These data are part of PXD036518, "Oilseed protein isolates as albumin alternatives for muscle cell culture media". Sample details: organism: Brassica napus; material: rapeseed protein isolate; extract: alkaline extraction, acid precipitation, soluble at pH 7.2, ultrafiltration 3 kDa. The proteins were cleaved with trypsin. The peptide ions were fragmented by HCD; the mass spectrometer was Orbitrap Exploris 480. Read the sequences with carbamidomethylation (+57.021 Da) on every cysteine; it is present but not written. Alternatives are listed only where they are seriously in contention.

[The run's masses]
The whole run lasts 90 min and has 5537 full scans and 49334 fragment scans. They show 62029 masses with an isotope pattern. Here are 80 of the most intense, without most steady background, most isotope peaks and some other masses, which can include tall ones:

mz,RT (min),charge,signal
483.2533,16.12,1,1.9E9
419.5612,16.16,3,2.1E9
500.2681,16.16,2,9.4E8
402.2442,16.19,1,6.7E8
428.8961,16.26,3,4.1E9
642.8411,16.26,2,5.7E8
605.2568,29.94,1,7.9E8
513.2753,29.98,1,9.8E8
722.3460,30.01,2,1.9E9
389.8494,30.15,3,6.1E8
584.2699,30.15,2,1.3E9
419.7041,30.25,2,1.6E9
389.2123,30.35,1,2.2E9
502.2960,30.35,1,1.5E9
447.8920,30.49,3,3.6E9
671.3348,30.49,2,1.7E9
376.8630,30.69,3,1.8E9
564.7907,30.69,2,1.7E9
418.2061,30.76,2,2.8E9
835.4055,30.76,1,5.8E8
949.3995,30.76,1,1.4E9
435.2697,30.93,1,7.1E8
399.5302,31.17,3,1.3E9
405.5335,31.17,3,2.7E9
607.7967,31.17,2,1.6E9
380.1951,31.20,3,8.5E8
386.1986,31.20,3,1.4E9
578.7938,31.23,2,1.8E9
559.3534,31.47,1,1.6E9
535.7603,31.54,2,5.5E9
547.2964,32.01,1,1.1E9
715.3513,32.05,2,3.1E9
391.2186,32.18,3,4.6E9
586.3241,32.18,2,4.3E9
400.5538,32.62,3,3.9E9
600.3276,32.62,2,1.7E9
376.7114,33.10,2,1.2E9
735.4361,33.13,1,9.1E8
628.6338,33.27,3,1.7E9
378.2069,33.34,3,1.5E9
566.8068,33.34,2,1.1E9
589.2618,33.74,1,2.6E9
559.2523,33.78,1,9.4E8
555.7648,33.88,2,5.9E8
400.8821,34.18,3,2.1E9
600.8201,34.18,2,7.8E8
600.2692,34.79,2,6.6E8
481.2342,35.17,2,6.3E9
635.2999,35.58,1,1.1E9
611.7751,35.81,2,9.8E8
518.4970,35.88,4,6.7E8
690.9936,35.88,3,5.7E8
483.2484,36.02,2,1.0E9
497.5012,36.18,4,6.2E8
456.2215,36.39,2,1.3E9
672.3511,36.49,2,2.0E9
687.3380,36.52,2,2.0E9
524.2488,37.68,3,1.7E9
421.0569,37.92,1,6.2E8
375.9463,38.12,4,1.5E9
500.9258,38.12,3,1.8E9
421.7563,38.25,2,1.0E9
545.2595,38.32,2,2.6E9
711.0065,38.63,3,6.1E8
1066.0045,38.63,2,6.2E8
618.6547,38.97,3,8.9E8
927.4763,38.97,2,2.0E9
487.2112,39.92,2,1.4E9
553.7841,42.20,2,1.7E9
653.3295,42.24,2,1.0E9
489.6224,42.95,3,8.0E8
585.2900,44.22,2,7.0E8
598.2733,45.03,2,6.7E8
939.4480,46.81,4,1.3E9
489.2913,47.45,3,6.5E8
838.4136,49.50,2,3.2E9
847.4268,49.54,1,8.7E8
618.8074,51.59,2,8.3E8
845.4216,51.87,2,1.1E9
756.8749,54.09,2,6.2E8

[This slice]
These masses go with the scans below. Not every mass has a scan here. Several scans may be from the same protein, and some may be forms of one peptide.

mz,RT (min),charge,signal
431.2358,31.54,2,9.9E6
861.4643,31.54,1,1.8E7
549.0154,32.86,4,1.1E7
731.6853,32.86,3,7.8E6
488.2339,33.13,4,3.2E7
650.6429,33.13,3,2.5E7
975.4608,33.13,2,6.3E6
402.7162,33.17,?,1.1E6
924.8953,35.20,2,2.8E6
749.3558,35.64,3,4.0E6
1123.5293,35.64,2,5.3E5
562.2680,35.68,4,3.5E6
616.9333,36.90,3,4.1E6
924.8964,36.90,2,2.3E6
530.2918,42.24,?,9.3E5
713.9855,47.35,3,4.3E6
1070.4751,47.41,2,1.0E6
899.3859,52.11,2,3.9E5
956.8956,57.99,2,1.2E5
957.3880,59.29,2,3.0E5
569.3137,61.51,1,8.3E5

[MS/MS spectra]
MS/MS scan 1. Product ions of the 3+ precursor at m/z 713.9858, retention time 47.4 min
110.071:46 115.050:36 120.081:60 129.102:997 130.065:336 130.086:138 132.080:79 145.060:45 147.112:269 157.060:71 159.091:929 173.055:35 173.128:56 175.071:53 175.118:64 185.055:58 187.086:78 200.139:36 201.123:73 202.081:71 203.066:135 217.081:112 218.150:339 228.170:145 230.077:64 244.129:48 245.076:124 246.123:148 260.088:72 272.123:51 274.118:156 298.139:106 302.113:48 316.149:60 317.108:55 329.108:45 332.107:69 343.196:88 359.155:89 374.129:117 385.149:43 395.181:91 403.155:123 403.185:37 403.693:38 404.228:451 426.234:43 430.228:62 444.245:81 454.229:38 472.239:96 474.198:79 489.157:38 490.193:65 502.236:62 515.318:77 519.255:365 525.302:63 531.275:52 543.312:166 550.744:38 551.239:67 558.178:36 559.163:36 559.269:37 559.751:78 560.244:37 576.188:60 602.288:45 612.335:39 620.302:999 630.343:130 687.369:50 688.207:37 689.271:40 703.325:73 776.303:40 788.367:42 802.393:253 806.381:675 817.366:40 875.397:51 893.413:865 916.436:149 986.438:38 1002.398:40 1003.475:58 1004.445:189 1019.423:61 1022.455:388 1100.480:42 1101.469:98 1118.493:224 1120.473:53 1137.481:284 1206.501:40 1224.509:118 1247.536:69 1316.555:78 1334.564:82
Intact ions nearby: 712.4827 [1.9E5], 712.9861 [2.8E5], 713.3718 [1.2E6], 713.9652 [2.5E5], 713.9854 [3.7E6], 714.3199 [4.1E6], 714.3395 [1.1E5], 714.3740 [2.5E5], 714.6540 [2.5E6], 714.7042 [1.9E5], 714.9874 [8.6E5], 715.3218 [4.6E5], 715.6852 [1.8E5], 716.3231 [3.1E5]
Peptide call: VKDSLSGDNSDESWTDWAK, 98%
From: hypothetical protein (DARMORV10_C05P48830.1, A0A816LR41)
Matched peaks: 147.112 is y1, 218.150 is y2, 404.228 is y3, 519.255 is y4, 620.302 is y5, 806.381 is y6, 403.693 is y6^2+, 893.413 is y7, 1022.455 is y8, 1137.481 is y9, 1224.509 is y10, 228.170 is b2, 343.196 is b3, 430.228 is b4, 543.312 is b5, 630.343 is b6, 687.369 is b7, 802.393 is b8, 916.436 is b9, 1003.475 is b10, 502.236 is b10^2+, 1118.493 is b11, 559.751 is b11^2+, 1247.536 is b12, 1334.564 is b13, 129.102 is y1-18, 130.086 is y1-17, 200.139 is y2-18, 201.123 is y2-17, 602.288 is y5-18, 788.367 is y6-18, 395.181 is y6-17^2+, 875.397 is y7-18, 1004.445 is y8-18, 560.244 is y9-18^2+, 1206.501 is y10-18, 525.302 is b5-18, 612.335 is b6-18, 986.438 is b10-17, 1100.480 is b11-18, 1101.469 is b11-17, 550.744 is b11-18^2+, 551.239 is b11-17^2+, 1316.555 is b13-18, 515.318 is a5, 145.060 is int SG, 173.055 is int GD, 175.071 is int DS-28, 185.055 is int DS-18, 202.081 is int NS, 203.066 is int DS, 217.081 is int ES, 230.077 is int DN, 244.129 is int KD, 245.076 is int DE, 246.123 is int SW-28, 260.088 is int SGD, 274.118 is int SW, 298.139 is int DSL-18, 302.113 is int DW, 316.149 is int DSL, 317.108 is int DNS, 332.107 is int SDE, 374.129 is int SGDN, 444.245 is int KDSL, 474.198 is int TDWA, 490.193 is int SWTD, 159.091 is Imm-W

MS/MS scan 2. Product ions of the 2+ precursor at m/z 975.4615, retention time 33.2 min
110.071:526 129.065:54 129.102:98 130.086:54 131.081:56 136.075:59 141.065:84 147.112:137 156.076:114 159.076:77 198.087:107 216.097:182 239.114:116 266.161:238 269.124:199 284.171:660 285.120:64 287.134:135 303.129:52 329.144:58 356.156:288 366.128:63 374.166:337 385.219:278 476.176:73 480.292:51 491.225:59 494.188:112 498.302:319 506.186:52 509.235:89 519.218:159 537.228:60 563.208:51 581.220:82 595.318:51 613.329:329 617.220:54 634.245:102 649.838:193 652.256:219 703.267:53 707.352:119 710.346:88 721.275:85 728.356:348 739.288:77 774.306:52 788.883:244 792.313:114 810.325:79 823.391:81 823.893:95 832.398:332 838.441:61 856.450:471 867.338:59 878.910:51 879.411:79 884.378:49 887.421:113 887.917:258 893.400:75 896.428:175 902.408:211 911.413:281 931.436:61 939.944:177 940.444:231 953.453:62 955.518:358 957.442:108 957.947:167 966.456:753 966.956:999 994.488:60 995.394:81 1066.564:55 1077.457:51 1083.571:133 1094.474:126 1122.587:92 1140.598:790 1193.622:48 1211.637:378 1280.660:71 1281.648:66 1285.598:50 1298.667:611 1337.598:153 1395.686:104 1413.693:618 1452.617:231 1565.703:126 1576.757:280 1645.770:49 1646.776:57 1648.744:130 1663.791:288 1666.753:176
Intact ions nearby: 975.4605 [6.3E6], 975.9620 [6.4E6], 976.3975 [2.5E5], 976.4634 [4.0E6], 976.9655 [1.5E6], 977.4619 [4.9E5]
Peptide call: ASQSYDSAGQVKDDLTHK, 99%
From: hypothetical protein (DARMORV10_C05P48830.1, A0A816LR41)
Matched peaks: 147.112 is y1, 284.171 is y2, 385.219 is y3, 498.302 is y4, 613.329 is y5, 728.356 is y6, 856.450 is y7, 955.518 is y8, 1083.571 is y9, 1140.598 is y10, 1211.637 is y11, 1298.667 is y12, 649.838 is y12^2+, 1413.693 is y13, 707.352 is y13^2+, 1576.757 is y14, 788.883 is y14^2+, 1663.791 is y15, 832.398 is y15^2+, 896.428 is y16^2+, 939.944 is y17^2+, 159.076 is b2, 287.134 is b3, 374.166 is b4, 537.228 is b5, 652.256 is b6, 739.288 is b7, 810.325 is b8, 867.338 is b9, 1094.474 is b11, 1337.598 is b13, 1452.617 is b14, 1565.703 is b15, 1666.753 is b16, 902.408 is b17^2+, 129.102 is y1-18, 130.086 is y1-17, 266.161 is y2-18, 480.292 is y4-18, 595.318 is y5-18, 710.346 is y6-18, 838.441 is y7-18, 1122.587 is y10-18, 1193.622 is y11-18, 1280.660 is y12-18, 1281.648 is y12-17, 1395.686 is y13-18, 1645.770 is y15-18, 1646.776 is y15-17, 823.391 is y15-18^2+, 823.893 is y15-17^2+, 887.421 is y16-18^2+, 887.917 is y16-17^2+, 931.436 is y17-17^2+, 141.065 is b2-18, 269.124 is b3-18, 356.156 is b4-18, 519.218 is b5-18, 634.245 is b6-18, 721.275 is b7-18, 792.313 is b8-18, 1648.744 is b16-18, 893.400 is b17-18^2+, 131.081 is a2, 509.235 is a5, 966.456 is precursor-18^2+, 966.956 is precursor-17^2+, 129.065 is int AG, 198.087 is int SQ-18, 216.097 is int SQ, 239.114 is int TH, 285.120 is int SQS-18, 303.129 is int SQS, 366.128 is int SYD, 494.188 is int QSYD, 110.071 is Imm-H, 136.075 is Imm-Y, 940.444 is y17^2+ 13C

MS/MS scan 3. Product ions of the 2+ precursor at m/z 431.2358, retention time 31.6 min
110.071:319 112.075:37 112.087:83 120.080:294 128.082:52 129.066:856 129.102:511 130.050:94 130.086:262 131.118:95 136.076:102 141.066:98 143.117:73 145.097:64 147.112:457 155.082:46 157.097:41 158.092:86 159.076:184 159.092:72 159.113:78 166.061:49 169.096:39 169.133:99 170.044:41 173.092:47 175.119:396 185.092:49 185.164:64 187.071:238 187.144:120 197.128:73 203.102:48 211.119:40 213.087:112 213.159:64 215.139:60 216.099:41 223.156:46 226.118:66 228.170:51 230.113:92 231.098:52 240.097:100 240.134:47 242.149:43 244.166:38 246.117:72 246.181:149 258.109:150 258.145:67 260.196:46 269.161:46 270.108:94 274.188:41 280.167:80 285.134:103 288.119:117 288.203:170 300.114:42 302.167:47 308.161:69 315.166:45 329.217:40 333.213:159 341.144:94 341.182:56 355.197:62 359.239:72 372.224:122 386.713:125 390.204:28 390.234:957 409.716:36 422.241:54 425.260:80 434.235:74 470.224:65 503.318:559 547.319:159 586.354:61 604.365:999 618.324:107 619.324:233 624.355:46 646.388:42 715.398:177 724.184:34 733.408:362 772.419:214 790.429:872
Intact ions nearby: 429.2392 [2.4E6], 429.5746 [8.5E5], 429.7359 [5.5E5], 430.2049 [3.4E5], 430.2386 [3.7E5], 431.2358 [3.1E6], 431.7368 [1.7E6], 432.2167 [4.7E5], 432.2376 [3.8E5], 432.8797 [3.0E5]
Peptide call: AGETIGSVK, 99%
From: hypothetical protein (DARMORV10_C05P48830.1, A0A816LR41)
Matched peaks: 147.112 is y1, 246.181 is y2, 333.213 is y3, 390.234 is y4, 503.318 is y5, 604.365 is y6, 733.408 is y7, 790.429 is y8, 129.066 is b2, 258.109 is b3, 129.102 is y1-18, 130.086 is y1-17, 228.170 is y2-18, 372.224 is y4-18, 586.354 is y6-18, 715.398 is y7-18, 772.419 is y8-18, 386.713 is y8-18^2+, 240.097 is b3-18, 341.144 is b4-18, 230.113 is a3, 159.076 is int GE-28, 187.071 is int GE, 187.144 is int TI-28, 197.128 is int TI-18, 203.102 is int ET-28, 213.087 is int ET-18, 215.139 is int TI, 231.098 is int ET, 240.134 is int IGS-18, 258.145 is int IGS, 270.108 is int GET-18, 288.119 is int GET

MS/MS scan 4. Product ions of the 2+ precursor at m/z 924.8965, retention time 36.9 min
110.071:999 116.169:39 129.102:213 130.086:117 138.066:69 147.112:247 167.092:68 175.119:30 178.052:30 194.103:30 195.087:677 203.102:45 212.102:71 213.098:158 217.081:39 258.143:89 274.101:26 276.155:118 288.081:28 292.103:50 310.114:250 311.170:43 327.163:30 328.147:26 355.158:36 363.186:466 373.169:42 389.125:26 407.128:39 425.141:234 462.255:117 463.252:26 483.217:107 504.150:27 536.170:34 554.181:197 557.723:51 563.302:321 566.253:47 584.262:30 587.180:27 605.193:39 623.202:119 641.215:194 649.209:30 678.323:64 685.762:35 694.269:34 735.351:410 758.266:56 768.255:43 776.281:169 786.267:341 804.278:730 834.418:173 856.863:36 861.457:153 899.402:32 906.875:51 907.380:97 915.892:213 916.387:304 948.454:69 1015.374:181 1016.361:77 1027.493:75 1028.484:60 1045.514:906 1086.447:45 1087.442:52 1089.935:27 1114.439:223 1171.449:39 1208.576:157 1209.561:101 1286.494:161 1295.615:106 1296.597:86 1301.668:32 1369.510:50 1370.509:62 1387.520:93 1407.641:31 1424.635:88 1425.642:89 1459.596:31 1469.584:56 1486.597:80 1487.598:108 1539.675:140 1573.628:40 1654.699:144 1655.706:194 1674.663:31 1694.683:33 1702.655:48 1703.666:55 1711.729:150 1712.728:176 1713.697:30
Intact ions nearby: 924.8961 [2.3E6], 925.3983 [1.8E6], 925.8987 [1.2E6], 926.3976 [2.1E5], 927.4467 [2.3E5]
Peptide call: HGDDESYPNVGDTVSEK, 99%
From: hypothetical protein (DARMORV10_C05P48830.1, A0A816LR41)
Matched peaks: 147.112 is y1, 276.155 is y2, 363.186 is y3, 462.255 is y4, 563.302 is y5, 678.323 is y6, 735.351 is y7, 834.418 is y8, 948.454 is y9, 1045.514 is y10, 1208.576 is y11, 1295.615 is y12, 1424.635 is y13, 1539.675 is y14, 1654.699 is y15, 1711.729 is y16, 195.087 is b2, 310.114 is b3, 425.141 is b4, 554.181 is b5, 641.215 is b6, 804.278 is b7, 1015.374 is b9, 1114.439 is b10, 557.723 is b10^2+, 1171.449 is b11, 1286.494 is b12, 694.269 is b13^2+, 1486.597 is b14, 1573.628 is b15, 129.102 is y1-18, 130.086 is y1-17, 258.143 is y2-18, 1027.493 is y10-18, 1028.484 is y10-17, 1694.683 is y16-17, 292.103 is b3-18, 407.128 is b4-18, 536.170 is b5-18, 623.202 is b6-18, 786.267 is b7-18, 1369.510 is b13-18, 1370.509 is b13-17, 685.762 is b13-17^2+, 1469.584 is b14-17, 167.092 is a2, 776.281 is a7, 1086.447 is a10, 915.892 is precursor-18^2+, 916.387 is precursor-17^2+, 212.102 is int PN, 217.081 is int ES, 274.101 is int GDT, 288.081 is int GDD, 311.170 is int PNV, 373.169 is int VGDT, 483.217 is int PNVGD, 584.262 is int PNVGDT, 110.071 is Imm-H, 1087.442 is a10 13C, 1425.642 is y13 13C, 1487.598 is b14 13C, 1655.706 is y15 13C, 1712.728 is y16 13C

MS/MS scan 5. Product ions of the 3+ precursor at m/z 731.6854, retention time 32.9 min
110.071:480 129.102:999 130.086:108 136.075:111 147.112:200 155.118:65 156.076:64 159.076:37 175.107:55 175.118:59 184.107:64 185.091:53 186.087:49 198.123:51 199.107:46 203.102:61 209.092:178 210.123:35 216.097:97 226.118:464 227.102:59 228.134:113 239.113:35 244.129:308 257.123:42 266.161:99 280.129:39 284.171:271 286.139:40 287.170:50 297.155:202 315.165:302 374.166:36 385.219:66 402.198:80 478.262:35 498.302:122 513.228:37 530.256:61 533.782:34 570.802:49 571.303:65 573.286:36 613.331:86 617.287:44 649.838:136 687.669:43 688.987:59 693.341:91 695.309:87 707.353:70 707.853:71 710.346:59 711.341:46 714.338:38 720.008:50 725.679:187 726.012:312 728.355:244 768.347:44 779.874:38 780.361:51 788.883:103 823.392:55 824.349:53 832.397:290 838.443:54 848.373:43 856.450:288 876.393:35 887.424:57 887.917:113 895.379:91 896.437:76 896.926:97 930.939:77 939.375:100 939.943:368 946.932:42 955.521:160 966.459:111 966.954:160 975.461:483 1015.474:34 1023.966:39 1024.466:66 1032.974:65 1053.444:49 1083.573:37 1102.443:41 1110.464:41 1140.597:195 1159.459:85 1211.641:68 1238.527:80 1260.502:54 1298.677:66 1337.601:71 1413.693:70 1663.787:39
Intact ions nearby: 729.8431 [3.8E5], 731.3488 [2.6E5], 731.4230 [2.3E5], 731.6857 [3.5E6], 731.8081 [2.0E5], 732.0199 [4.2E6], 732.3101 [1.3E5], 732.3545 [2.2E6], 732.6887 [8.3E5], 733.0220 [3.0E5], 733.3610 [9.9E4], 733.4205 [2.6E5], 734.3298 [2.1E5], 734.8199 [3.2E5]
Against scan 2, this peptide measures about 243.13 Da heavier. Recurring here: that scan's y12, y12^2+, y13, y13^2+, y14^2+, y15, y15^2+ and y17^2+. Shifted by that mass: that scan's b2 to 402.198 (b4 here), b3 to 530.256 (b5 here), b4 to 617.287 (b6 here), b6 to 895.379 (b8 here), b8 to 1053.444 (b10 here).
Peptide call: DKASQSYDSAGQVKDDLTHK, 99%
From: hypothetical protein (DARMORV10_C05P48830.1, A0A816LR41)
Matched peaks: 147.112 is y1, 284.171 is y2, 385.219 is y3, 498.302 is y4, 613.331 is y5, 728.355 is y6, 856.450 is y7, 955.521 is y8, 478.262 is y8^2+, 1083.573 is y9, 1140.597 is y10, 570.802 is y10^2+, 1211.641 is y11, 1298.677 is y12, 649.838 is y12^2+, 1413.693 is y13, 707.353 is y13^2+, 788.883 is y14^2+, 1663.787 is y15, 832.397 is y15^2+, 939.943 is y17^2+, 975.461 is y18^2+, 693.341 is y19^3+, 244.129 is b2, 315.165 is b3, 402.198 is b4, 530.256 is b5, 617.287 is b6, 895.379 is b8, 1053.444 is b10, 1110.464 is b11, 1238.527 is b12, 1337.601 is b13, 848.373 is b16^2+, 1023.966 is b19^2+, 129.102 is y1-18, 130.086 is y1-17, 266.161 is y2-18, 184.107 is y3-18^2+, 710.346 is y6-18, 838.443 is y7-18, 533.782 is y9-17^2+, 779.874 is y14-18^2+, 823.392 is y15-18^2+, 887.424 is y16-18^2+, 887.917 is y16-17^2+, 930.939 is y17-18^2+, 966.459 is y18-18^2+, 966.954 is y18-17^2+, 226.118 is b2-18, 227.102 is b2-17, 297.155 is b3-18, 513.228 is b5-17, 946.932 is b18-17^2+, 287.170 is a3, 725.679 is precursor-18^3+, 726.012 is precursor-17^3+, 159.076 is int AS, 186.087 is int GQ, 216.097 is int SQ, 228.134 is int QV, 239.113 is int TH, 257.123 is int AGQ, 374.166 is int ASQS, 110.071 is Imm-H, 136.075 is Imm-Y, 571.303 is y10^2+ 13C, 707.853 is y13^2+ 13C, 1024.466 is b19^2+ 13C

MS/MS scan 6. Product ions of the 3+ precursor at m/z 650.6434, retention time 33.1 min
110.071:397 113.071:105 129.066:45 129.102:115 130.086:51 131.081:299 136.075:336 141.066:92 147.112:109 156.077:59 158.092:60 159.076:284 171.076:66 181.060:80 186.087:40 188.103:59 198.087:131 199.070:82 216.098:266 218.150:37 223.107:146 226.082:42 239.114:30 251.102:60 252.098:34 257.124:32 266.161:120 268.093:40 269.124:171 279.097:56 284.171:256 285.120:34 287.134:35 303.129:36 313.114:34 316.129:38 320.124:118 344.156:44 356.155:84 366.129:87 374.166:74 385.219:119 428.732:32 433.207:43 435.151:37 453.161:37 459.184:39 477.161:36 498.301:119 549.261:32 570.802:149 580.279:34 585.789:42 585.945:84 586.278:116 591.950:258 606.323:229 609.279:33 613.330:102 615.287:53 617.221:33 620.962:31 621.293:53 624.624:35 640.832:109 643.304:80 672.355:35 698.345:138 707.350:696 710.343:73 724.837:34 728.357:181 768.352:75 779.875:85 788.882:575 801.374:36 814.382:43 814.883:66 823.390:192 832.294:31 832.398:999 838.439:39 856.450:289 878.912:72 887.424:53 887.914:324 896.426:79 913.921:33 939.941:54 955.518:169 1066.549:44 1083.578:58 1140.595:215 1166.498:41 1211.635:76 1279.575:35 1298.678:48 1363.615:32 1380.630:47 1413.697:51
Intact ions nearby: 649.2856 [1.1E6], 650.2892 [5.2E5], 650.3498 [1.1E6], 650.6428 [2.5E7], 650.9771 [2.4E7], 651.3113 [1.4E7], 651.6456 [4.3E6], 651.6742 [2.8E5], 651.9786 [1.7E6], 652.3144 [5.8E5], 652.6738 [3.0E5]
The same neutral mass as scan 2, in a different charge state and at about the same time. The peaks in common include scan 2's y11, y12, y13, y13^2+, y14^2+, y15^2+, y16^2+ and y17^2+.
Peptide call: ASQSYDSAGQVKDDLTHK, 99%
From: hypothetical protein (DARMORV10_C05P48830.1, A0A816LR41)
Matched peaks: 147.112 is y1, 284.171 is y2, 385.219 is y3, 498.301 is y4, 613.330 is y5, 728.357 is y6, 856.450 is y7, 428.732 is y7^2+, 955.518 is y8, 1083.578 is y9, 1140.595 is y10, 570.802 is y10^2+, 1211.635 is y11, 606.323 is y11^2+, 1298.678 is y12, 1413.697 is y13, 707.350 is y13^2+, 788.882 is y14^2+, 832.398 is y15^2+, 896.426 is y16^2+, 939.941 is y17^2+, 159.076 is b2, 287.134 is b3, 374.166 is b4, 129.102 is y1-18, 130.086 is y1-17, 266.161 is y2-18, 710.343 is y6-18, 838.439 is y7-18, 1066.549 is y9-17, 640.832 is y12-18^2+, 698.345 is y13-18^2+, 779.875 is y14-18^2+, 823.390 is y15-18^2+, 887.424 is y16-18^2+, 887.914 is y16-17^2+, 141.066 is b2-18, 269.124 is b3-18, 356.155 is b4-18, 131.081 is a2, 129.066 is int AG, 158.092 is int GQ-28, 186.087 is int GQ, 188.103 is int SQ-28, 198.087 is int SQ-18, 216.098 is int SQ, 223.107 is int SY-28, 239.114 is int TH, 251.102 is int SY, 257.124 is int AGQ, 279.097 is int YD, 285.120 is int SQS-18, 303.129 is int SQS, 344.156 is int SAGQ, 366.129 is int SYD, 453.161 is int SYDS, 110.071 is Imm-H, 136.075 is Imm-Y

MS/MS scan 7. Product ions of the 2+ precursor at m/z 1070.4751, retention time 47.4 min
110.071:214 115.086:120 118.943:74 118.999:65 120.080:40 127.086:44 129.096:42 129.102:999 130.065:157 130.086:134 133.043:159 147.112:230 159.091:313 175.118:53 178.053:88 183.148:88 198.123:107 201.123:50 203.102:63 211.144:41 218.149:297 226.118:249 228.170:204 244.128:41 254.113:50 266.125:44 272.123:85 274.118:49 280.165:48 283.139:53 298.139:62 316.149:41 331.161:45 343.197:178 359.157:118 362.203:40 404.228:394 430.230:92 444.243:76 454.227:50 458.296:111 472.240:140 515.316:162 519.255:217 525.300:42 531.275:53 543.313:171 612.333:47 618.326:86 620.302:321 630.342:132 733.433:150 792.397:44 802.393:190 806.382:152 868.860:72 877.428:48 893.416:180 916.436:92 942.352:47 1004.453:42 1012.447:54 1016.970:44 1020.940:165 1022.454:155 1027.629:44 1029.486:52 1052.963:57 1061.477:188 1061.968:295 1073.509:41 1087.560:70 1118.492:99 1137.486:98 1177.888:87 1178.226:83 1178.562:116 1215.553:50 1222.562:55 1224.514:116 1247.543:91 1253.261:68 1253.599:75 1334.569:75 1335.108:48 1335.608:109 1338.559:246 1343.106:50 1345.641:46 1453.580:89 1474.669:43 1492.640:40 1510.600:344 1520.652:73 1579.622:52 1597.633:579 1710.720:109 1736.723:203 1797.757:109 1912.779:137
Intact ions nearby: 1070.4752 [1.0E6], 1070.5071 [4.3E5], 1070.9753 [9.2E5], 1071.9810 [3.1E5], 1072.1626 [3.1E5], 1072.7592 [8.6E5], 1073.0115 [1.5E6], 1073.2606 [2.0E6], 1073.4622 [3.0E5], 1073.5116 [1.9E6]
The same neutral mass as scan 1, at another charge and at about the same time. Recurring here: that scan's y3, y4, y5, y6, y7, y8, y9 and y10.
Peptide call: VKDSLSGDNSDESWTDWAK, 99%
From: hypothetical protein (DARMORV10_C05P48830.1, A0A816LR41)
Matched peaks: 147.112 is y1, 218.149 is y2, 404.228 is y3, 519.255 is y4, 620.302 is y5, 806.382 is y6, 893.416 is y7, 1022.454 is y8, 1137.486 is y9, 1224.514 is y10, 1338.559 is y11, 1453.580 is y12, 1510.600 is y13, 1597.633 is y14, 1710.720 is y15, 1797.757 is y16, 1912.779 is y17, 1020.940 is y18^2+, 228.170 is b2, 343.197 is b3, 430.230 is b4, 543.313 is b5, 630.342 is b6, 802.393 is b8, 916.436 is b9, 1118.492 is b11, 1247.543 is b12, 1334.569 is b13, 1520.652 is b14, 1736.723 is b16, 868.860 is b16^2+, 129.102 is y1-18, 130.086 is y1-17, 201.123 is y2-17, 1004.453 is y8-18, 1579.622 is y14-18, 211.144 is b2-17, 525.300 is b5-18, 612.333 is b6-18, 515.316 is a5, 1061.477 is precursor-18^2+, 1061.968 is precursor-17^2+, 244.128 is int KD, 274.118 is int SW, 298.139 is int DSL-18, 316.149 is int DSL, 331.161 is int KDS, 444.243 is int KDSL, 159.091 is Imm-W

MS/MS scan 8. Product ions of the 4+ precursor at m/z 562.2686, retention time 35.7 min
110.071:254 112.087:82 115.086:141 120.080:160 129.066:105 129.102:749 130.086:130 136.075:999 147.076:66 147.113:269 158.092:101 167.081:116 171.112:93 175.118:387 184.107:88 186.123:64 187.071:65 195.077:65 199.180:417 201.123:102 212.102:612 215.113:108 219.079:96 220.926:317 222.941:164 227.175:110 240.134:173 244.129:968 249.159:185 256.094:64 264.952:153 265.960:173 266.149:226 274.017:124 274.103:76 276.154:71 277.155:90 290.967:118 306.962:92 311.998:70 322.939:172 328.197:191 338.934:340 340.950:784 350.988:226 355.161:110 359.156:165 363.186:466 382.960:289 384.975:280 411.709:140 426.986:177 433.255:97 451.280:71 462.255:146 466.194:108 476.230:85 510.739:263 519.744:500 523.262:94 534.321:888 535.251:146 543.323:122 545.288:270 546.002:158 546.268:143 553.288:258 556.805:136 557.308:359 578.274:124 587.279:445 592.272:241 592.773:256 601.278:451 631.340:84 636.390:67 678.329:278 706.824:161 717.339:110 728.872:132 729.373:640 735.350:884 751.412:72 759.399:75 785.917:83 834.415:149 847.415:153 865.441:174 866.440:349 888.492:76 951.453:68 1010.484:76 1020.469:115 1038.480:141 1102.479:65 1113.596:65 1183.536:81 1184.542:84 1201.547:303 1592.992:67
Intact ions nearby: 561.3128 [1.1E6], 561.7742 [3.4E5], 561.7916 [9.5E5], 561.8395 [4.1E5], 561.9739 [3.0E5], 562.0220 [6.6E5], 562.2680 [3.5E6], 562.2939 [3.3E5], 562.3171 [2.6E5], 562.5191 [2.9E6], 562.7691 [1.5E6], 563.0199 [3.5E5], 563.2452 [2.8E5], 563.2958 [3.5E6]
Compared with scan 4, the neutral mass is about 397.27 Da heavier. Shared peaks include scan 4's y1, y2, y3, y4, y6, y7 and y8. Moved by the same mass: that scan's b5 to 951.453 (b9 here), b6 to 1038.480 (b10 here), b7 to 1201.547 (b11 here).
Peptide call: VGIKHGDDESYPNVGDTVSEK, 99%
From: hypothetical protein (DARMORV10_C05P48830.1, A0A816LR41)
Matched peaks: 147.113 is y1, 276.154 is y2, 363.186 is y3, 462.255 is y4, 678.329 is y6, 735.350 is y7, 834.415 is y8, 523.262 is y10^2+, 411.709 is b8^2+, 951.453 is b9, 476.230 is b9^2+, 1038.480 is b10, 519.744 is b10^2+, 1201.547 is b11, 601.278 is b11^2+, 706.824 is b13^2+, 130.086 is y1-17, 545.288 is y5-18, 717.339 is y7-18, 1020.469 is b10-18, 510.739 is b10-18^2+, 1183.536 is b11-18, 592.272 is b11-18^2+, 129.102 is a2, 1010.484 is a10, 256.094 is int GDT-18, 274.103 is int GDT, 110.071 is Imm-H, 136.075 is Imm-Y, 592.773 is b11-18^2+ 13C, 1184.542 is b11-18 13C

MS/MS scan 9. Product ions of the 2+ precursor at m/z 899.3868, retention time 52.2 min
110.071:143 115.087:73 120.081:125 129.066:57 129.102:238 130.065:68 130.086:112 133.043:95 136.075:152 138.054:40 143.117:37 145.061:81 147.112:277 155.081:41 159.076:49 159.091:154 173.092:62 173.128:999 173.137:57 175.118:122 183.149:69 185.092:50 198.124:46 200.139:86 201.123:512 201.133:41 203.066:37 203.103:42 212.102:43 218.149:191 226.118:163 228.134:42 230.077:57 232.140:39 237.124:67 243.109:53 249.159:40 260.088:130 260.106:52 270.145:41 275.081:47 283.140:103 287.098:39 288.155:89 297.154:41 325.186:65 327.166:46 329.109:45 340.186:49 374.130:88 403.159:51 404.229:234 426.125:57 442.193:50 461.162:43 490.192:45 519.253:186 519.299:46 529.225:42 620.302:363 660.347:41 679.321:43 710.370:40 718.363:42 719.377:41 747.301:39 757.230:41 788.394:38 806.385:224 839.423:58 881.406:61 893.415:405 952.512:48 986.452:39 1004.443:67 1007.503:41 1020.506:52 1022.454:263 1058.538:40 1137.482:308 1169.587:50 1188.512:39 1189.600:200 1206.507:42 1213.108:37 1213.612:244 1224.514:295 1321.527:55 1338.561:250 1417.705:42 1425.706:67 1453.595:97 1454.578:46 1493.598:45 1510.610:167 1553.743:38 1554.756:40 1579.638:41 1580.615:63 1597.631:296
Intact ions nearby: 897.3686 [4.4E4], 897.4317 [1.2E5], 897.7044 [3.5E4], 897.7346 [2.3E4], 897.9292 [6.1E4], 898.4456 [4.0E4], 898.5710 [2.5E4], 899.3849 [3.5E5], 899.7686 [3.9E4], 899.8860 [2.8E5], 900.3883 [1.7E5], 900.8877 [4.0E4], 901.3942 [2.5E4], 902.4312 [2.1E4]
Relative to scan 1, the neutral mass is about 342.18 Da lighter. The peaks in common include scan 1's y3, y4, y5, y6, y7, y8, y9 and y10.
Peptide call: SLSGDNSDESWTDWAK, 90%
From: hypothetical protein (DARMORV10_C05P48830.1, A0A816LR41)
Matched peaks: 147.112 is y1, 218.149 is y2, 404.229 is y3, 519.253 is y4, 620.302 is y5, 806.385 is y6, 893.415 is y7, 1022.454 is y8, 1137.482 is y9, 1224.514 is y10, 1338.561 is y11, 1453.595 is y12, 1510.610 is y13, 1597.631 is y14, 201.123 is b2, 288.155 is b3, 1580.615 is b14, 129.102 is y1-18, 130.086 is y1-17, 200.139 is y2-18, 1004.443 is y8-18, 1206.507 is y10-18, 1321.527 is y11-17, 747.301 is y13-17^2+, 1579.638 is y14-18, 270.145 is b3-18, 327.166 is b4-18, 442.193 is b5-18, 173.128 is a2, 145.061 is int SG, 203.066 is int SD, 230.077 is int DN, 260.088 is int SGD, 287.098 is int GDN, 374.130 is int SGDN, 403.159 is int ESW, 490.192 is int SWTD, 159.091 is Imm-W

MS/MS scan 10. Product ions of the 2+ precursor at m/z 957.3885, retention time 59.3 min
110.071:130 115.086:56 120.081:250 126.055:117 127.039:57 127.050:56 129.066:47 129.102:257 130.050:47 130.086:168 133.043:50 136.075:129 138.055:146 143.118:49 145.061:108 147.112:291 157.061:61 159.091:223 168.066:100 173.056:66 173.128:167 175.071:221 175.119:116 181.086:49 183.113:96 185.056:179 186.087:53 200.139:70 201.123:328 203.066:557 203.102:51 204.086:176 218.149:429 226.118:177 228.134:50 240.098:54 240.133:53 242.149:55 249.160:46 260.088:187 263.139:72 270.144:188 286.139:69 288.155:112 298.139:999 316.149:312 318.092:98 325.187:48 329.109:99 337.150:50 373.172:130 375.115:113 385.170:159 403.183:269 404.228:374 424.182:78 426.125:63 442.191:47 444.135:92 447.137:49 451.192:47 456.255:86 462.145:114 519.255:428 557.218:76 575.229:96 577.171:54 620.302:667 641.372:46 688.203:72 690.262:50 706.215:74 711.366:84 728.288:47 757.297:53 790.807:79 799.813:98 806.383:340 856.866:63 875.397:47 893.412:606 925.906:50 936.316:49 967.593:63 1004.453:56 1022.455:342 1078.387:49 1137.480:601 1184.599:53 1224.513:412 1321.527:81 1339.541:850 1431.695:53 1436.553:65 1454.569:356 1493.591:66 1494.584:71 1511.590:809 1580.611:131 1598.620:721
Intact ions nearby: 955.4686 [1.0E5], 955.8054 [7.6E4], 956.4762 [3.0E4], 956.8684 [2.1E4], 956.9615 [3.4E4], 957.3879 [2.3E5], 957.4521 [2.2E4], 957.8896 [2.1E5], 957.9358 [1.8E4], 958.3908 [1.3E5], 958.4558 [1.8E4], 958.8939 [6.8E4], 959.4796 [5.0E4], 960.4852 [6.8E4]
Relative to scan 9, this peptide measures about 116.00 Da heavier. Shared peaks include scan 9's y3, y4, y5, y6, y7, y8, y9 and y10. Shifted by that mass: that scan's y11 to 1454.569 (y12 here).
Peptide call: DSLSGDN[Deamidated]SDESWTDWAK, 99%
From: hypothetical protein (DARMORV10_C05P48830.1, A0A816LR41)
Matched peaks: 147.112 is y1, 218.149 is y2, 404.228 is y3, 519.255 is y4, 620.302 is y5, 806.383 is y6, 893.412 is y7, 1022.455 is y8, 1137.480 is y9, 1224.513 is y10, 1339.541 is y11, 1454.569 is y12, 1511.590 is y13, 1598.620 is y14, 799.813 is y14^2+, 203.066 is b2, 316.149 is b3, 403.183 is b4, 575.229 is b6, 690.262 is b7, 129.102 is y1-18, 130.086 is y1-17, 200.139 is y2-18, 201.123 is y2-17, 875.397 is y7-18, 1004.453 is y8-18, 1321.527 is y11-18, 1436.553 is y12-18, 1493.591 is y13-18, 1580.611 is y14-18, 790.807 is y14-18^2+, 185.056 is b2-18, 298.139 is b3-18, 385.170 is b4-18, 442.191 is b5-18, 557.218 is b6-18, 175.071 is a2, 288.155 is a3, 127.050 is int SG-18, 145.061 is int SG, 173.056 is int GD, 260.088 is int SGD, 318.092 is int DN[Deamidated]S, 373.172 is int LSGD, 375.115 is int SGDN[Deamidated], 447.137 is int N[Deamidated]SDE, 159.091 is Imm-W, 1494.584 is y13-18 13C

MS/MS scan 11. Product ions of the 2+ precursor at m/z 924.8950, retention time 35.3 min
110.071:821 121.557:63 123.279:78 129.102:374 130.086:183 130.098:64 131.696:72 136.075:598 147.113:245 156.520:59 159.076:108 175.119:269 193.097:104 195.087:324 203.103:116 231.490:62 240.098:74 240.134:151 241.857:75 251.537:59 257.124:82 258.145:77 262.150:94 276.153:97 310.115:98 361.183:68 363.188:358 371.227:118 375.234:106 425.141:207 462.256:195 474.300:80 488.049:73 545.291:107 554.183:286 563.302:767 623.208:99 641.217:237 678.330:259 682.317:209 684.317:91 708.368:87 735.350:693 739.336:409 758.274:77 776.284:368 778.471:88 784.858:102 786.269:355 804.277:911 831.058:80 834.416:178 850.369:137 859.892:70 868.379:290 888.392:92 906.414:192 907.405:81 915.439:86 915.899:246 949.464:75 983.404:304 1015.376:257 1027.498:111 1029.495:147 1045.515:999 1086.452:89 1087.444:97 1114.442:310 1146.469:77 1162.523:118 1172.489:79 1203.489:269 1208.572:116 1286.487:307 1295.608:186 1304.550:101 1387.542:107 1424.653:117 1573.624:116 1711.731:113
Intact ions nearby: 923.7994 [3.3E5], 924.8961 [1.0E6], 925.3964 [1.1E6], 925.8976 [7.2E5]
The same precursor as scan 4, but 2 min earlier. Recurring here: that scan's y6, y7, y8, y10, y11, y12, y13 and y16.
Peptide call: HGDDESYPNVGDTVSEK, 99%
From: hypothetical protein (DARMORV10_C05P48830.1, A0A816LR41)
Matched peaks: 147.113 is y1, 276.153 is y2, 363.188 is y3, 462.256 is y4, 563.302 is y5, 678.330 is y6, 735.350 is y7, 834.416 is y8, 1045.515 is y10, 1208.572 is y11, 1295.608 is y12, 1424.653 is y13, 1711.731 is y16, 195.087 is b2, 310.115 is b3, 425.141 is b4, 554.183 is b5, 641.217 is b6, 804.277 is b7, 1015.376 is b9, 1114.442 is b10, 1286.487 is b12, 1387.542 is b13, 1573.624 is b15, 129.102 is y1-18, 130.086 is y1-17, 258.145 is y2-18, 545.291 is y5-18, 1027.498 is y10-18, 623.208 is b6-18, 786.269 is b7-18, 776.284 is a7, 1086.452 is a10, 915.899 is precursor-18^2+, 110.071 is Imm-H, 136.075 is Imm-Y

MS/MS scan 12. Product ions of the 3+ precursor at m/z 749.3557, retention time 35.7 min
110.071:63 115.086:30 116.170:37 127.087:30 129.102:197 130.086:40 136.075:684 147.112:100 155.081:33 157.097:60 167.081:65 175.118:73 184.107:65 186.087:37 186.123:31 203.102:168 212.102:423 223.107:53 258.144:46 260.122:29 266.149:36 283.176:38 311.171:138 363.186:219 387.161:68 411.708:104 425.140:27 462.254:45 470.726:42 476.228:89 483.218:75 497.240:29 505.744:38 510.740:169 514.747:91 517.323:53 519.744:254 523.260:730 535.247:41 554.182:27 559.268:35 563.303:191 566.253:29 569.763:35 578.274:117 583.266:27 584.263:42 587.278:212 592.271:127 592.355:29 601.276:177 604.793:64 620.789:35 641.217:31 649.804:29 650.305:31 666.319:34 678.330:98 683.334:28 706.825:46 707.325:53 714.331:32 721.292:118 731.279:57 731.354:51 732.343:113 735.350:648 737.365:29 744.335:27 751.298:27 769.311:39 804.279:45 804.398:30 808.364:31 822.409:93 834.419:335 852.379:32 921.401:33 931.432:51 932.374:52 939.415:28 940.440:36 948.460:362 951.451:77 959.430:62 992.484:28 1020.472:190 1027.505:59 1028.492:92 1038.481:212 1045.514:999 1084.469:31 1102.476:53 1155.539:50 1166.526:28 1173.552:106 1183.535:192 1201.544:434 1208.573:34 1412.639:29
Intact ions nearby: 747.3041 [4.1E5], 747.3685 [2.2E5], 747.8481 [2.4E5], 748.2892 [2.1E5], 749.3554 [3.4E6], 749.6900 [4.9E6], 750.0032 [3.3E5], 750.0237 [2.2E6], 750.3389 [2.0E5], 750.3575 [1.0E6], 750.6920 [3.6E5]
The same neutral mass as scan 8, at another charge and at about the same time. Recurring here: scan 8's b13^2+, y1, y3, y4, y6, y7, y8 and y10^2+.
Peptide call: VGIKHGDDESYPNVGDTVSEK, 99%
From: hypothetical protein (DARMORV10_C05P48830.1, A0A816LR41)
Matched peaks: 147.112 is y1, 363.186 is y3, 462.254 is y4, 563.303 is y5, 678.330 is y6, 735.350 is y7, 834.419 is y8, 948.460 is y9, 1045.514 is y10, 523.260 is y10^2+, 1208.573 is y11, 604.793 is y11^2+, 157.097 is b2, 592.355 is b6, 822.409 is b8, 411.708 is b8^2+, 951.451 is b9, 476.228 is b9^2+, 1038.481 is b10, 519.744 is b10^2+, 1201.544 is b11, 601.276 is b11^2+, 649.804 is b12^2+, 1412.639 is b13, 706.825 is b13^2+, 130.086 is y1-17, 258.144 is y2-18, 931.432 is y9-17, 1027.505 is y10-18, 1028.492 is y10-17, 514.747 is y10-17^2+, 517.323 is b5-18, 804.398 is b8-18, 1020.472 is b10-18, 510.740 is b10-18^2+, 1183.535 is b11-18, 592.271 is b11-18^2+, 129.102 is a2, 1173.552 is a11, 184.107 is int PN-28, 212.102 is int PN, 311.171 is int PNV, 425.140 is int HGDD, 483.218 is int PNVGD, 584.263 is int PNVGDT, 110.071 is Imm-H, 136.075 is Imm-Y, 650.305 is b12^2+ 13C, 707.325 is b13^2+ 13C

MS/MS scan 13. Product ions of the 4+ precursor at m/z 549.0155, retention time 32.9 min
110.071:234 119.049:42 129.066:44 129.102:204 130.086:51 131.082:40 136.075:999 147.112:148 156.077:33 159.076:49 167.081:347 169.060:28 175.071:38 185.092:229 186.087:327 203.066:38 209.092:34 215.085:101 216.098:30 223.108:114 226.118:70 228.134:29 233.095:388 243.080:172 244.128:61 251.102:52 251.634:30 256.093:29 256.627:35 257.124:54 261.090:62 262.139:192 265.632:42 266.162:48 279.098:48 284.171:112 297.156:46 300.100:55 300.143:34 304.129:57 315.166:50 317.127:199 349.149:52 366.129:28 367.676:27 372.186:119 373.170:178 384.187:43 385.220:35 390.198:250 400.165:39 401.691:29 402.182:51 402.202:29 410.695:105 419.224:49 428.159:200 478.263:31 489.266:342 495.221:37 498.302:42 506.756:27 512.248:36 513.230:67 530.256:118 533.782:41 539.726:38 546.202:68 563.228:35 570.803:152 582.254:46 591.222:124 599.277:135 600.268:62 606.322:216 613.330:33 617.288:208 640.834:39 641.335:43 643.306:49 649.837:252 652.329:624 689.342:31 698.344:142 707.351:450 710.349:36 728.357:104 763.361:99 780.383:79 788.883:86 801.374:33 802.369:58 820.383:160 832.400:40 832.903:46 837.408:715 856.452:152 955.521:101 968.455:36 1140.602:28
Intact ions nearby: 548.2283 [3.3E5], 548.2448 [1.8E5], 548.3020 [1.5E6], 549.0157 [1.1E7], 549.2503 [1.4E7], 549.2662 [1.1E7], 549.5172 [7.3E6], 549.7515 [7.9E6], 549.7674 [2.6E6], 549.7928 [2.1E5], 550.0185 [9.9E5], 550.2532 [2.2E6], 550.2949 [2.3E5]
The same neutral mass as scan 5, at another charge and at about the same time. The peaks in common include scan 5's y8, y8^2+, y10, y10^2+, y12^2+, y13^2+, y14^2+ and y15^2+.
Peptide call: DKASQSYDSAGQVKDDLTHK, 99%
From: hypothetical protein (DARMORV10_C05P48830.1, A0A816LR41)
Matched peaks: 147.112 is y1, 284.171 is y2, 385.220 is y3, 498.302 is y4, 613.330 is y5, 728.357 is y6, 856.452 is y7, 955.521 is y8, 478.263 is y8^2+, 1140.602 is y10, 570.803 is y10^2+, 606.322 is y11^2+, 649.837 is y12^2+, 707.351 is y13^2+, 788.883 is y14^2+, 832.400 is y15^2+, 244.128 is b2, 315.166 is b3, 402.202 is b4, 530.256 is b5, 265.632 is b5^2+, 617.288 is b6, 129.102 is y1-18, 130.086 is y1-17, 266.162 is y2-18, 710.349 is y6-18, 533.782 is y9-17^2+, 640.834 is y12-18^2+, 698.344 is y13-18^2+, 226.118 is b2-18, 297.156 is b3-18, 384.187 is b4-18, 512.248 is b5-18, 513.230 is b5-17, 256.627 is b5-18^2+, 599.277 is b6-18, 600.268 is b6-17, 300.143 is b6-18^2+, 129.066 is int AG, 131.082 is int AS-28, 159.076 is int AS, 175.071 is int DS-28, 186.087 is int GQ, 203.066 is int DS, 216.098 is int SQ, 223.108 is int SY-28, 228.134 is int QV, 251.102 is int SY, 257.124 is int AGQ, 279.098 is int YD, 366.129 is int SYD, 110.071 is Imm-H, 136.075 is Imm-Y, 641.335 is y12-18^2+ 13C, 832.903 is y15^2+ 13C
Probably co-isolated: EMGQYVQDK (2+), giving 261.090 is b2, 262.139 is y2, 390.198 is y3, 489.266 is y4, 652.329 is y5, 780.383 is y6, 837.408 is y7, 968.455 is y8

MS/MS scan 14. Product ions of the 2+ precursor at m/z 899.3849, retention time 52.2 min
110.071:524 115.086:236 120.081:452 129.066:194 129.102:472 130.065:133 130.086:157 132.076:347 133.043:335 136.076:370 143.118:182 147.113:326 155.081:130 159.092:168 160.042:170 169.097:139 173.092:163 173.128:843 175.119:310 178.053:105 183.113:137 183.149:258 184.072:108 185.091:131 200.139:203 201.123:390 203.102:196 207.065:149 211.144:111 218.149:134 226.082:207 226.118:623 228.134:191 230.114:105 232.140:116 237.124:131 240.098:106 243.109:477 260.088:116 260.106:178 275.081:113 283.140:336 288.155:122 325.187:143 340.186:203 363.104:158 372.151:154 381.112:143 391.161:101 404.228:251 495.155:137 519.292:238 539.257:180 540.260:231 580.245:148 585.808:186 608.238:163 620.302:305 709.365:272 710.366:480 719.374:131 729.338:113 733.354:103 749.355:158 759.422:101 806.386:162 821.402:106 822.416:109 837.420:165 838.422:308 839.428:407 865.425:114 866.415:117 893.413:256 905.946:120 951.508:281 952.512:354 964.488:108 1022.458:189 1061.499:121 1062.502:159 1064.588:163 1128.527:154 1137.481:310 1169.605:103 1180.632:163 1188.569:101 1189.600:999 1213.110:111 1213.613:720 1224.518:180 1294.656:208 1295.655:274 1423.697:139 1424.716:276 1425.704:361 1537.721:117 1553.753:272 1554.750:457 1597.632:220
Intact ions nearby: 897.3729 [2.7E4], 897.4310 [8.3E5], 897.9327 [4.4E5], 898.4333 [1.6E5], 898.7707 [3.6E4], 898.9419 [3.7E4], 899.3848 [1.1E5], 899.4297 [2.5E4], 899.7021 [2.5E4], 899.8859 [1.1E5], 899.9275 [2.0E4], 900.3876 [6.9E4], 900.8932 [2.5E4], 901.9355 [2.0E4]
Same precursor as scan 9 and at about the same time. The peaks in common include scan 9's y3, y5, y6, y7, y8, y9, y10 and y14.
Peptide call: SLSGDNSDESWTDWAK, 99%
From: hypothetical protein (DARMORV10_C05P48830.1, A0A816LR41)
Matched peaks: 147.113 is y1, 218.149 is y2, 404.228 is y3, 620.302 is y5, 806.386 is y6, 893.413 is y7, 1022.458 is y8, 1137.481 is y9, 1224.518 is y10, 1597.632 is y14, 201.123 is b2, 288.155 is b3, 129.102 is y1-18, 130.086 is y1-17, 200.139 is y2-18, 183.113 is b2-18, 173.128 is a2, 159.092 is Imm-W

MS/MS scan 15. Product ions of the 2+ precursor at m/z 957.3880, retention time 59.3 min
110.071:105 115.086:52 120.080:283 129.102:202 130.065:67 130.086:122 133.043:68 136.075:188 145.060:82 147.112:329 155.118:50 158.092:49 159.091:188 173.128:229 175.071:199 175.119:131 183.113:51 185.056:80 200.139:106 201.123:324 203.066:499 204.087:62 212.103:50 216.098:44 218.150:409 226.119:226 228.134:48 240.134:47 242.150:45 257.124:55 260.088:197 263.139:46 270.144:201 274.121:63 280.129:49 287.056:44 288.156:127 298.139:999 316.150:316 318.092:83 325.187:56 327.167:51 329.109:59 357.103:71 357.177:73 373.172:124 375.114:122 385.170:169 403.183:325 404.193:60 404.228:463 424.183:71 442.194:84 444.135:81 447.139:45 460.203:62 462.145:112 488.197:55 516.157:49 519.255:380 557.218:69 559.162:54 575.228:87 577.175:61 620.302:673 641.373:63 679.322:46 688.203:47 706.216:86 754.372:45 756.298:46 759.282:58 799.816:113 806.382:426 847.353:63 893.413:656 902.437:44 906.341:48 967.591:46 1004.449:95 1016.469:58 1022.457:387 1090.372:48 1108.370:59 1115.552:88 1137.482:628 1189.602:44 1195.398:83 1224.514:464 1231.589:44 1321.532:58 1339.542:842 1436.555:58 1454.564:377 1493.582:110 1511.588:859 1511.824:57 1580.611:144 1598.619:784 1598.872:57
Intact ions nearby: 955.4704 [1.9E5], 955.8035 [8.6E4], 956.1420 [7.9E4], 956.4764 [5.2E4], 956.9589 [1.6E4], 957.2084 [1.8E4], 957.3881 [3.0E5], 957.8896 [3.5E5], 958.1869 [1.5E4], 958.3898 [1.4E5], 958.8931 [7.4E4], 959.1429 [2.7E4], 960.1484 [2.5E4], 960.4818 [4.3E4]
The same precursor as scan 10 and at about the same time. Recurring here: that scan's y8, y9, y10, y11, y12, y13, y14 and y14^2+.
Peptide call: DSLSGDN[Deamidated]SDESWTDWAK, 99%
From: hypothetical protein (DARMORV10_C05P48830.1, A0A816LR41)
Matched peaks: 147.112 is y1, 218.150 is y2, 404.228 is y3, 519.255 is y4, 620.302 is y5, 806.382 is y6, 893.413 is y7, 1022.457 is y8, 1137.482 is y9, 1224.514 is y10, 1339.542 is y11, 1454.564 is y12, 1511.588 is y13, 756.298 is y13^2+, 1598.619 is y14, 799.816 is y14^2+, 203.066 is b2, 316.150 is b3, 403.183 is b4, 460.203 is b5, 575.228 is b6, 129.102 is y1-18, 130.086 is y1-17, 200.139 is y2-18, 201.123 is y2-17, 1004.449 is y8-18, 1321.532 is y11-18, 1436.555 is y12-18, 1493.582 is y13-18, 1580.611 is y14-18, 847.353 is y15-18^2+, 185.056 is b2-18, 298.139 is b3-18, 385.170 is b4-18, 442.194 is b5-18, 557.218 is b6-18, 759.282 is b8-18, 1090.372 is b11-18, 175.071 is a2, 288.156 is a3, 145.060 is int SG, 260.088 is int SGD, 318.092 is int DN[Deamidated]S, 373.172 is int LSGD, 375.114 is int SGDN[Deamidated], 159.091 is Imm-W

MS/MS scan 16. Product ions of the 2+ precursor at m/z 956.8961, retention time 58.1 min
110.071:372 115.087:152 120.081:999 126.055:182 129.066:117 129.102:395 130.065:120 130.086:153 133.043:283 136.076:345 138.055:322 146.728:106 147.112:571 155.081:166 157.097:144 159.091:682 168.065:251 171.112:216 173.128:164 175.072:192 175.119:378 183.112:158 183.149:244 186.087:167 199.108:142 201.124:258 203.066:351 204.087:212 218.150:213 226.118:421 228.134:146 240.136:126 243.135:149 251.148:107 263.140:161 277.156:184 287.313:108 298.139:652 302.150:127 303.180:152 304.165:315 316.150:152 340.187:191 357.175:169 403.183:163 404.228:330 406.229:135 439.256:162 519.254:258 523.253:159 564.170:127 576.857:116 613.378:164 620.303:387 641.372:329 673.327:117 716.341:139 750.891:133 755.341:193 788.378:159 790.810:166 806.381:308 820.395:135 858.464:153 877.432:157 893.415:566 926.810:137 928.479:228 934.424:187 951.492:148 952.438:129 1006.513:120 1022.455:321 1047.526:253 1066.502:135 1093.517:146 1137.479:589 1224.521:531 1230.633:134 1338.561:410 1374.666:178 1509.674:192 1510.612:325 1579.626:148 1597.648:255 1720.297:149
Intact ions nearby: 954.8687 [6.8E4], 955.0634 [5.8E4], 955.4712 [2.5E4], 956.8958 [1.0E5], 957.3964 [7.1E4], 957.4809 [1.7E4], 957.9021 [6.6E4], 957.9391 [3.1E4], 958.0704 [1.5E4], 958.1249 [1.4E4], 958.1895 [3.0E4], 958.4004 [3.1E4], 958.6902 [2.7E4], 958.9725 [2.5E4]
Compared with scan 15, the neutral mass is about 0.98 Da lighter. The peaks in common include that scan's y3, y4, y5, y6, y7, y8, y9 and y10. Moved by the same mass: that scan's y11 to 1338.561, y13 to 1510.612, y14 to 1597.648.
Peptide call: DSLSGDNSDESWTDWAK, 99%
From: hypothetical protein (DARMORV10_C05P48830.1, A0A816LR41)
Matched peaks: 147.112 is y1, 218.150 is y2, 404.228 is y3, 519.254 is y4, 620.303 is y5, 806.381 is y6, 893.415 is y7, 1022.455 is y8, 1137.479 is y9, 1224.521 is y10, 1338.561 is y11, 1510.612 is y13, 1597.648 is y14, 203.066 is b2, 316.150 is b3, 403.183 is b4, 129.102 is y1-18, 130.086 is y1-17, 201.124 is y2-17, 788.378 is y6-18, 1579.626 is y14-18, 790.810 is y14-17^2+, 298.139 is b3-18, 175.072 is a2, 159.091 is Imm-W

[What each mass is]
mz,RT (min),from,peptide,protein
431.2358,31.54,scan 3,AGETIGSVK,hypothetical protein (A0A816LR41)
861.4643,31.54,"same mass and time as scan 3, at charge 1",AGETIGSVK,hypothetical protein (A0A816LR41)
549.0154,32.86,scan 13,DKASQSYDSAGQVKDDLTHK,hypothetical protein (A0A816LR41)
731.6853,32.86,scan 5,DKASQSYDSAGQVKDDLTHK,hypothetical protein (A0A816LR41)
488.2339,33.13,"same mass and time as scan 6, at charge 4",ASQSYDSAGQVKDDLTHK,hypothetical protein (A0A816LR41)
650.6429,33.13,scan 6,ASQSYDSAGQVKDDLTHK,hypothetical protein (A0A816LR41)
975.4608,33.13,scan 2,ASQSYDSAGQVKDDLTHK,hypothetical protein (A0A816LR41)
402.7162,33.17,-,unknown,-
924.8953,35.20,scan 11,HGDDESYPNVGDTVSEK,hypothetical protein (A0A816LR41)
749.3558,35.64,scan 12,VGIKHGDDESYPNVGDTVSEK,hypothetical protein (A0A816LR41)
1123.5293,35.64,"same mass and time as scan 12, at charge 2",VGIKHGDDESYPNVGDTVSEK,hypothetical protein (A0A816LR41)
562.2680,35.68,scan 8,VGIKHGDDESYPNVGDTVSEK,hypothetical protein (A0A816LR41)
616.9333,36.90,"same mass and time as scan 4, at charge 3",HGDDESYPNVGDTVSEK,hypothetical protein (A0A816LR41)
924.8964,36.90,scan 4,HGDDESYPNVGDTVSEK,hypothetical protein (A0A816LR41)
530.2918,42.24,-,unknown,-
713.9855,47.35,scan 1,VKDSLSGDNSDESWTDWAK,hypothetical protein (A0A816LR41)
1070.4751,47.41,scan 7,VKDSLSGDNSDESWTDWAK,hypothetical protein (A0A816LR41)
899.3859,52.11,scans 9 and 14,SLSGDNSDESWTDWAK,hypothetical protein (A0A816LR41)
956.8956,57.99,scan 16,DSLSGDNSDESWTDWAK,hypothetical protein (A0A816LR41)
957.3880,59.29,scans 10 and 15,DSLSGDN[Deamidated]SDESWTDWAK,hypothetical protein (A0A816LR41)
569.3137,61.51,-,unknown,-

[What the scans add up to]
- Scans 1, 2, 3, 4, 5, 6, 7, 8, 9, 10, 11, 12, 13, 14, 15 and 16: 8 peptides of hypothetical protein (DARMORV10_C05P48830.1, A0A816LR41). These scans cover residues 106-134, 138-156 and 159-179 of its 296 residues.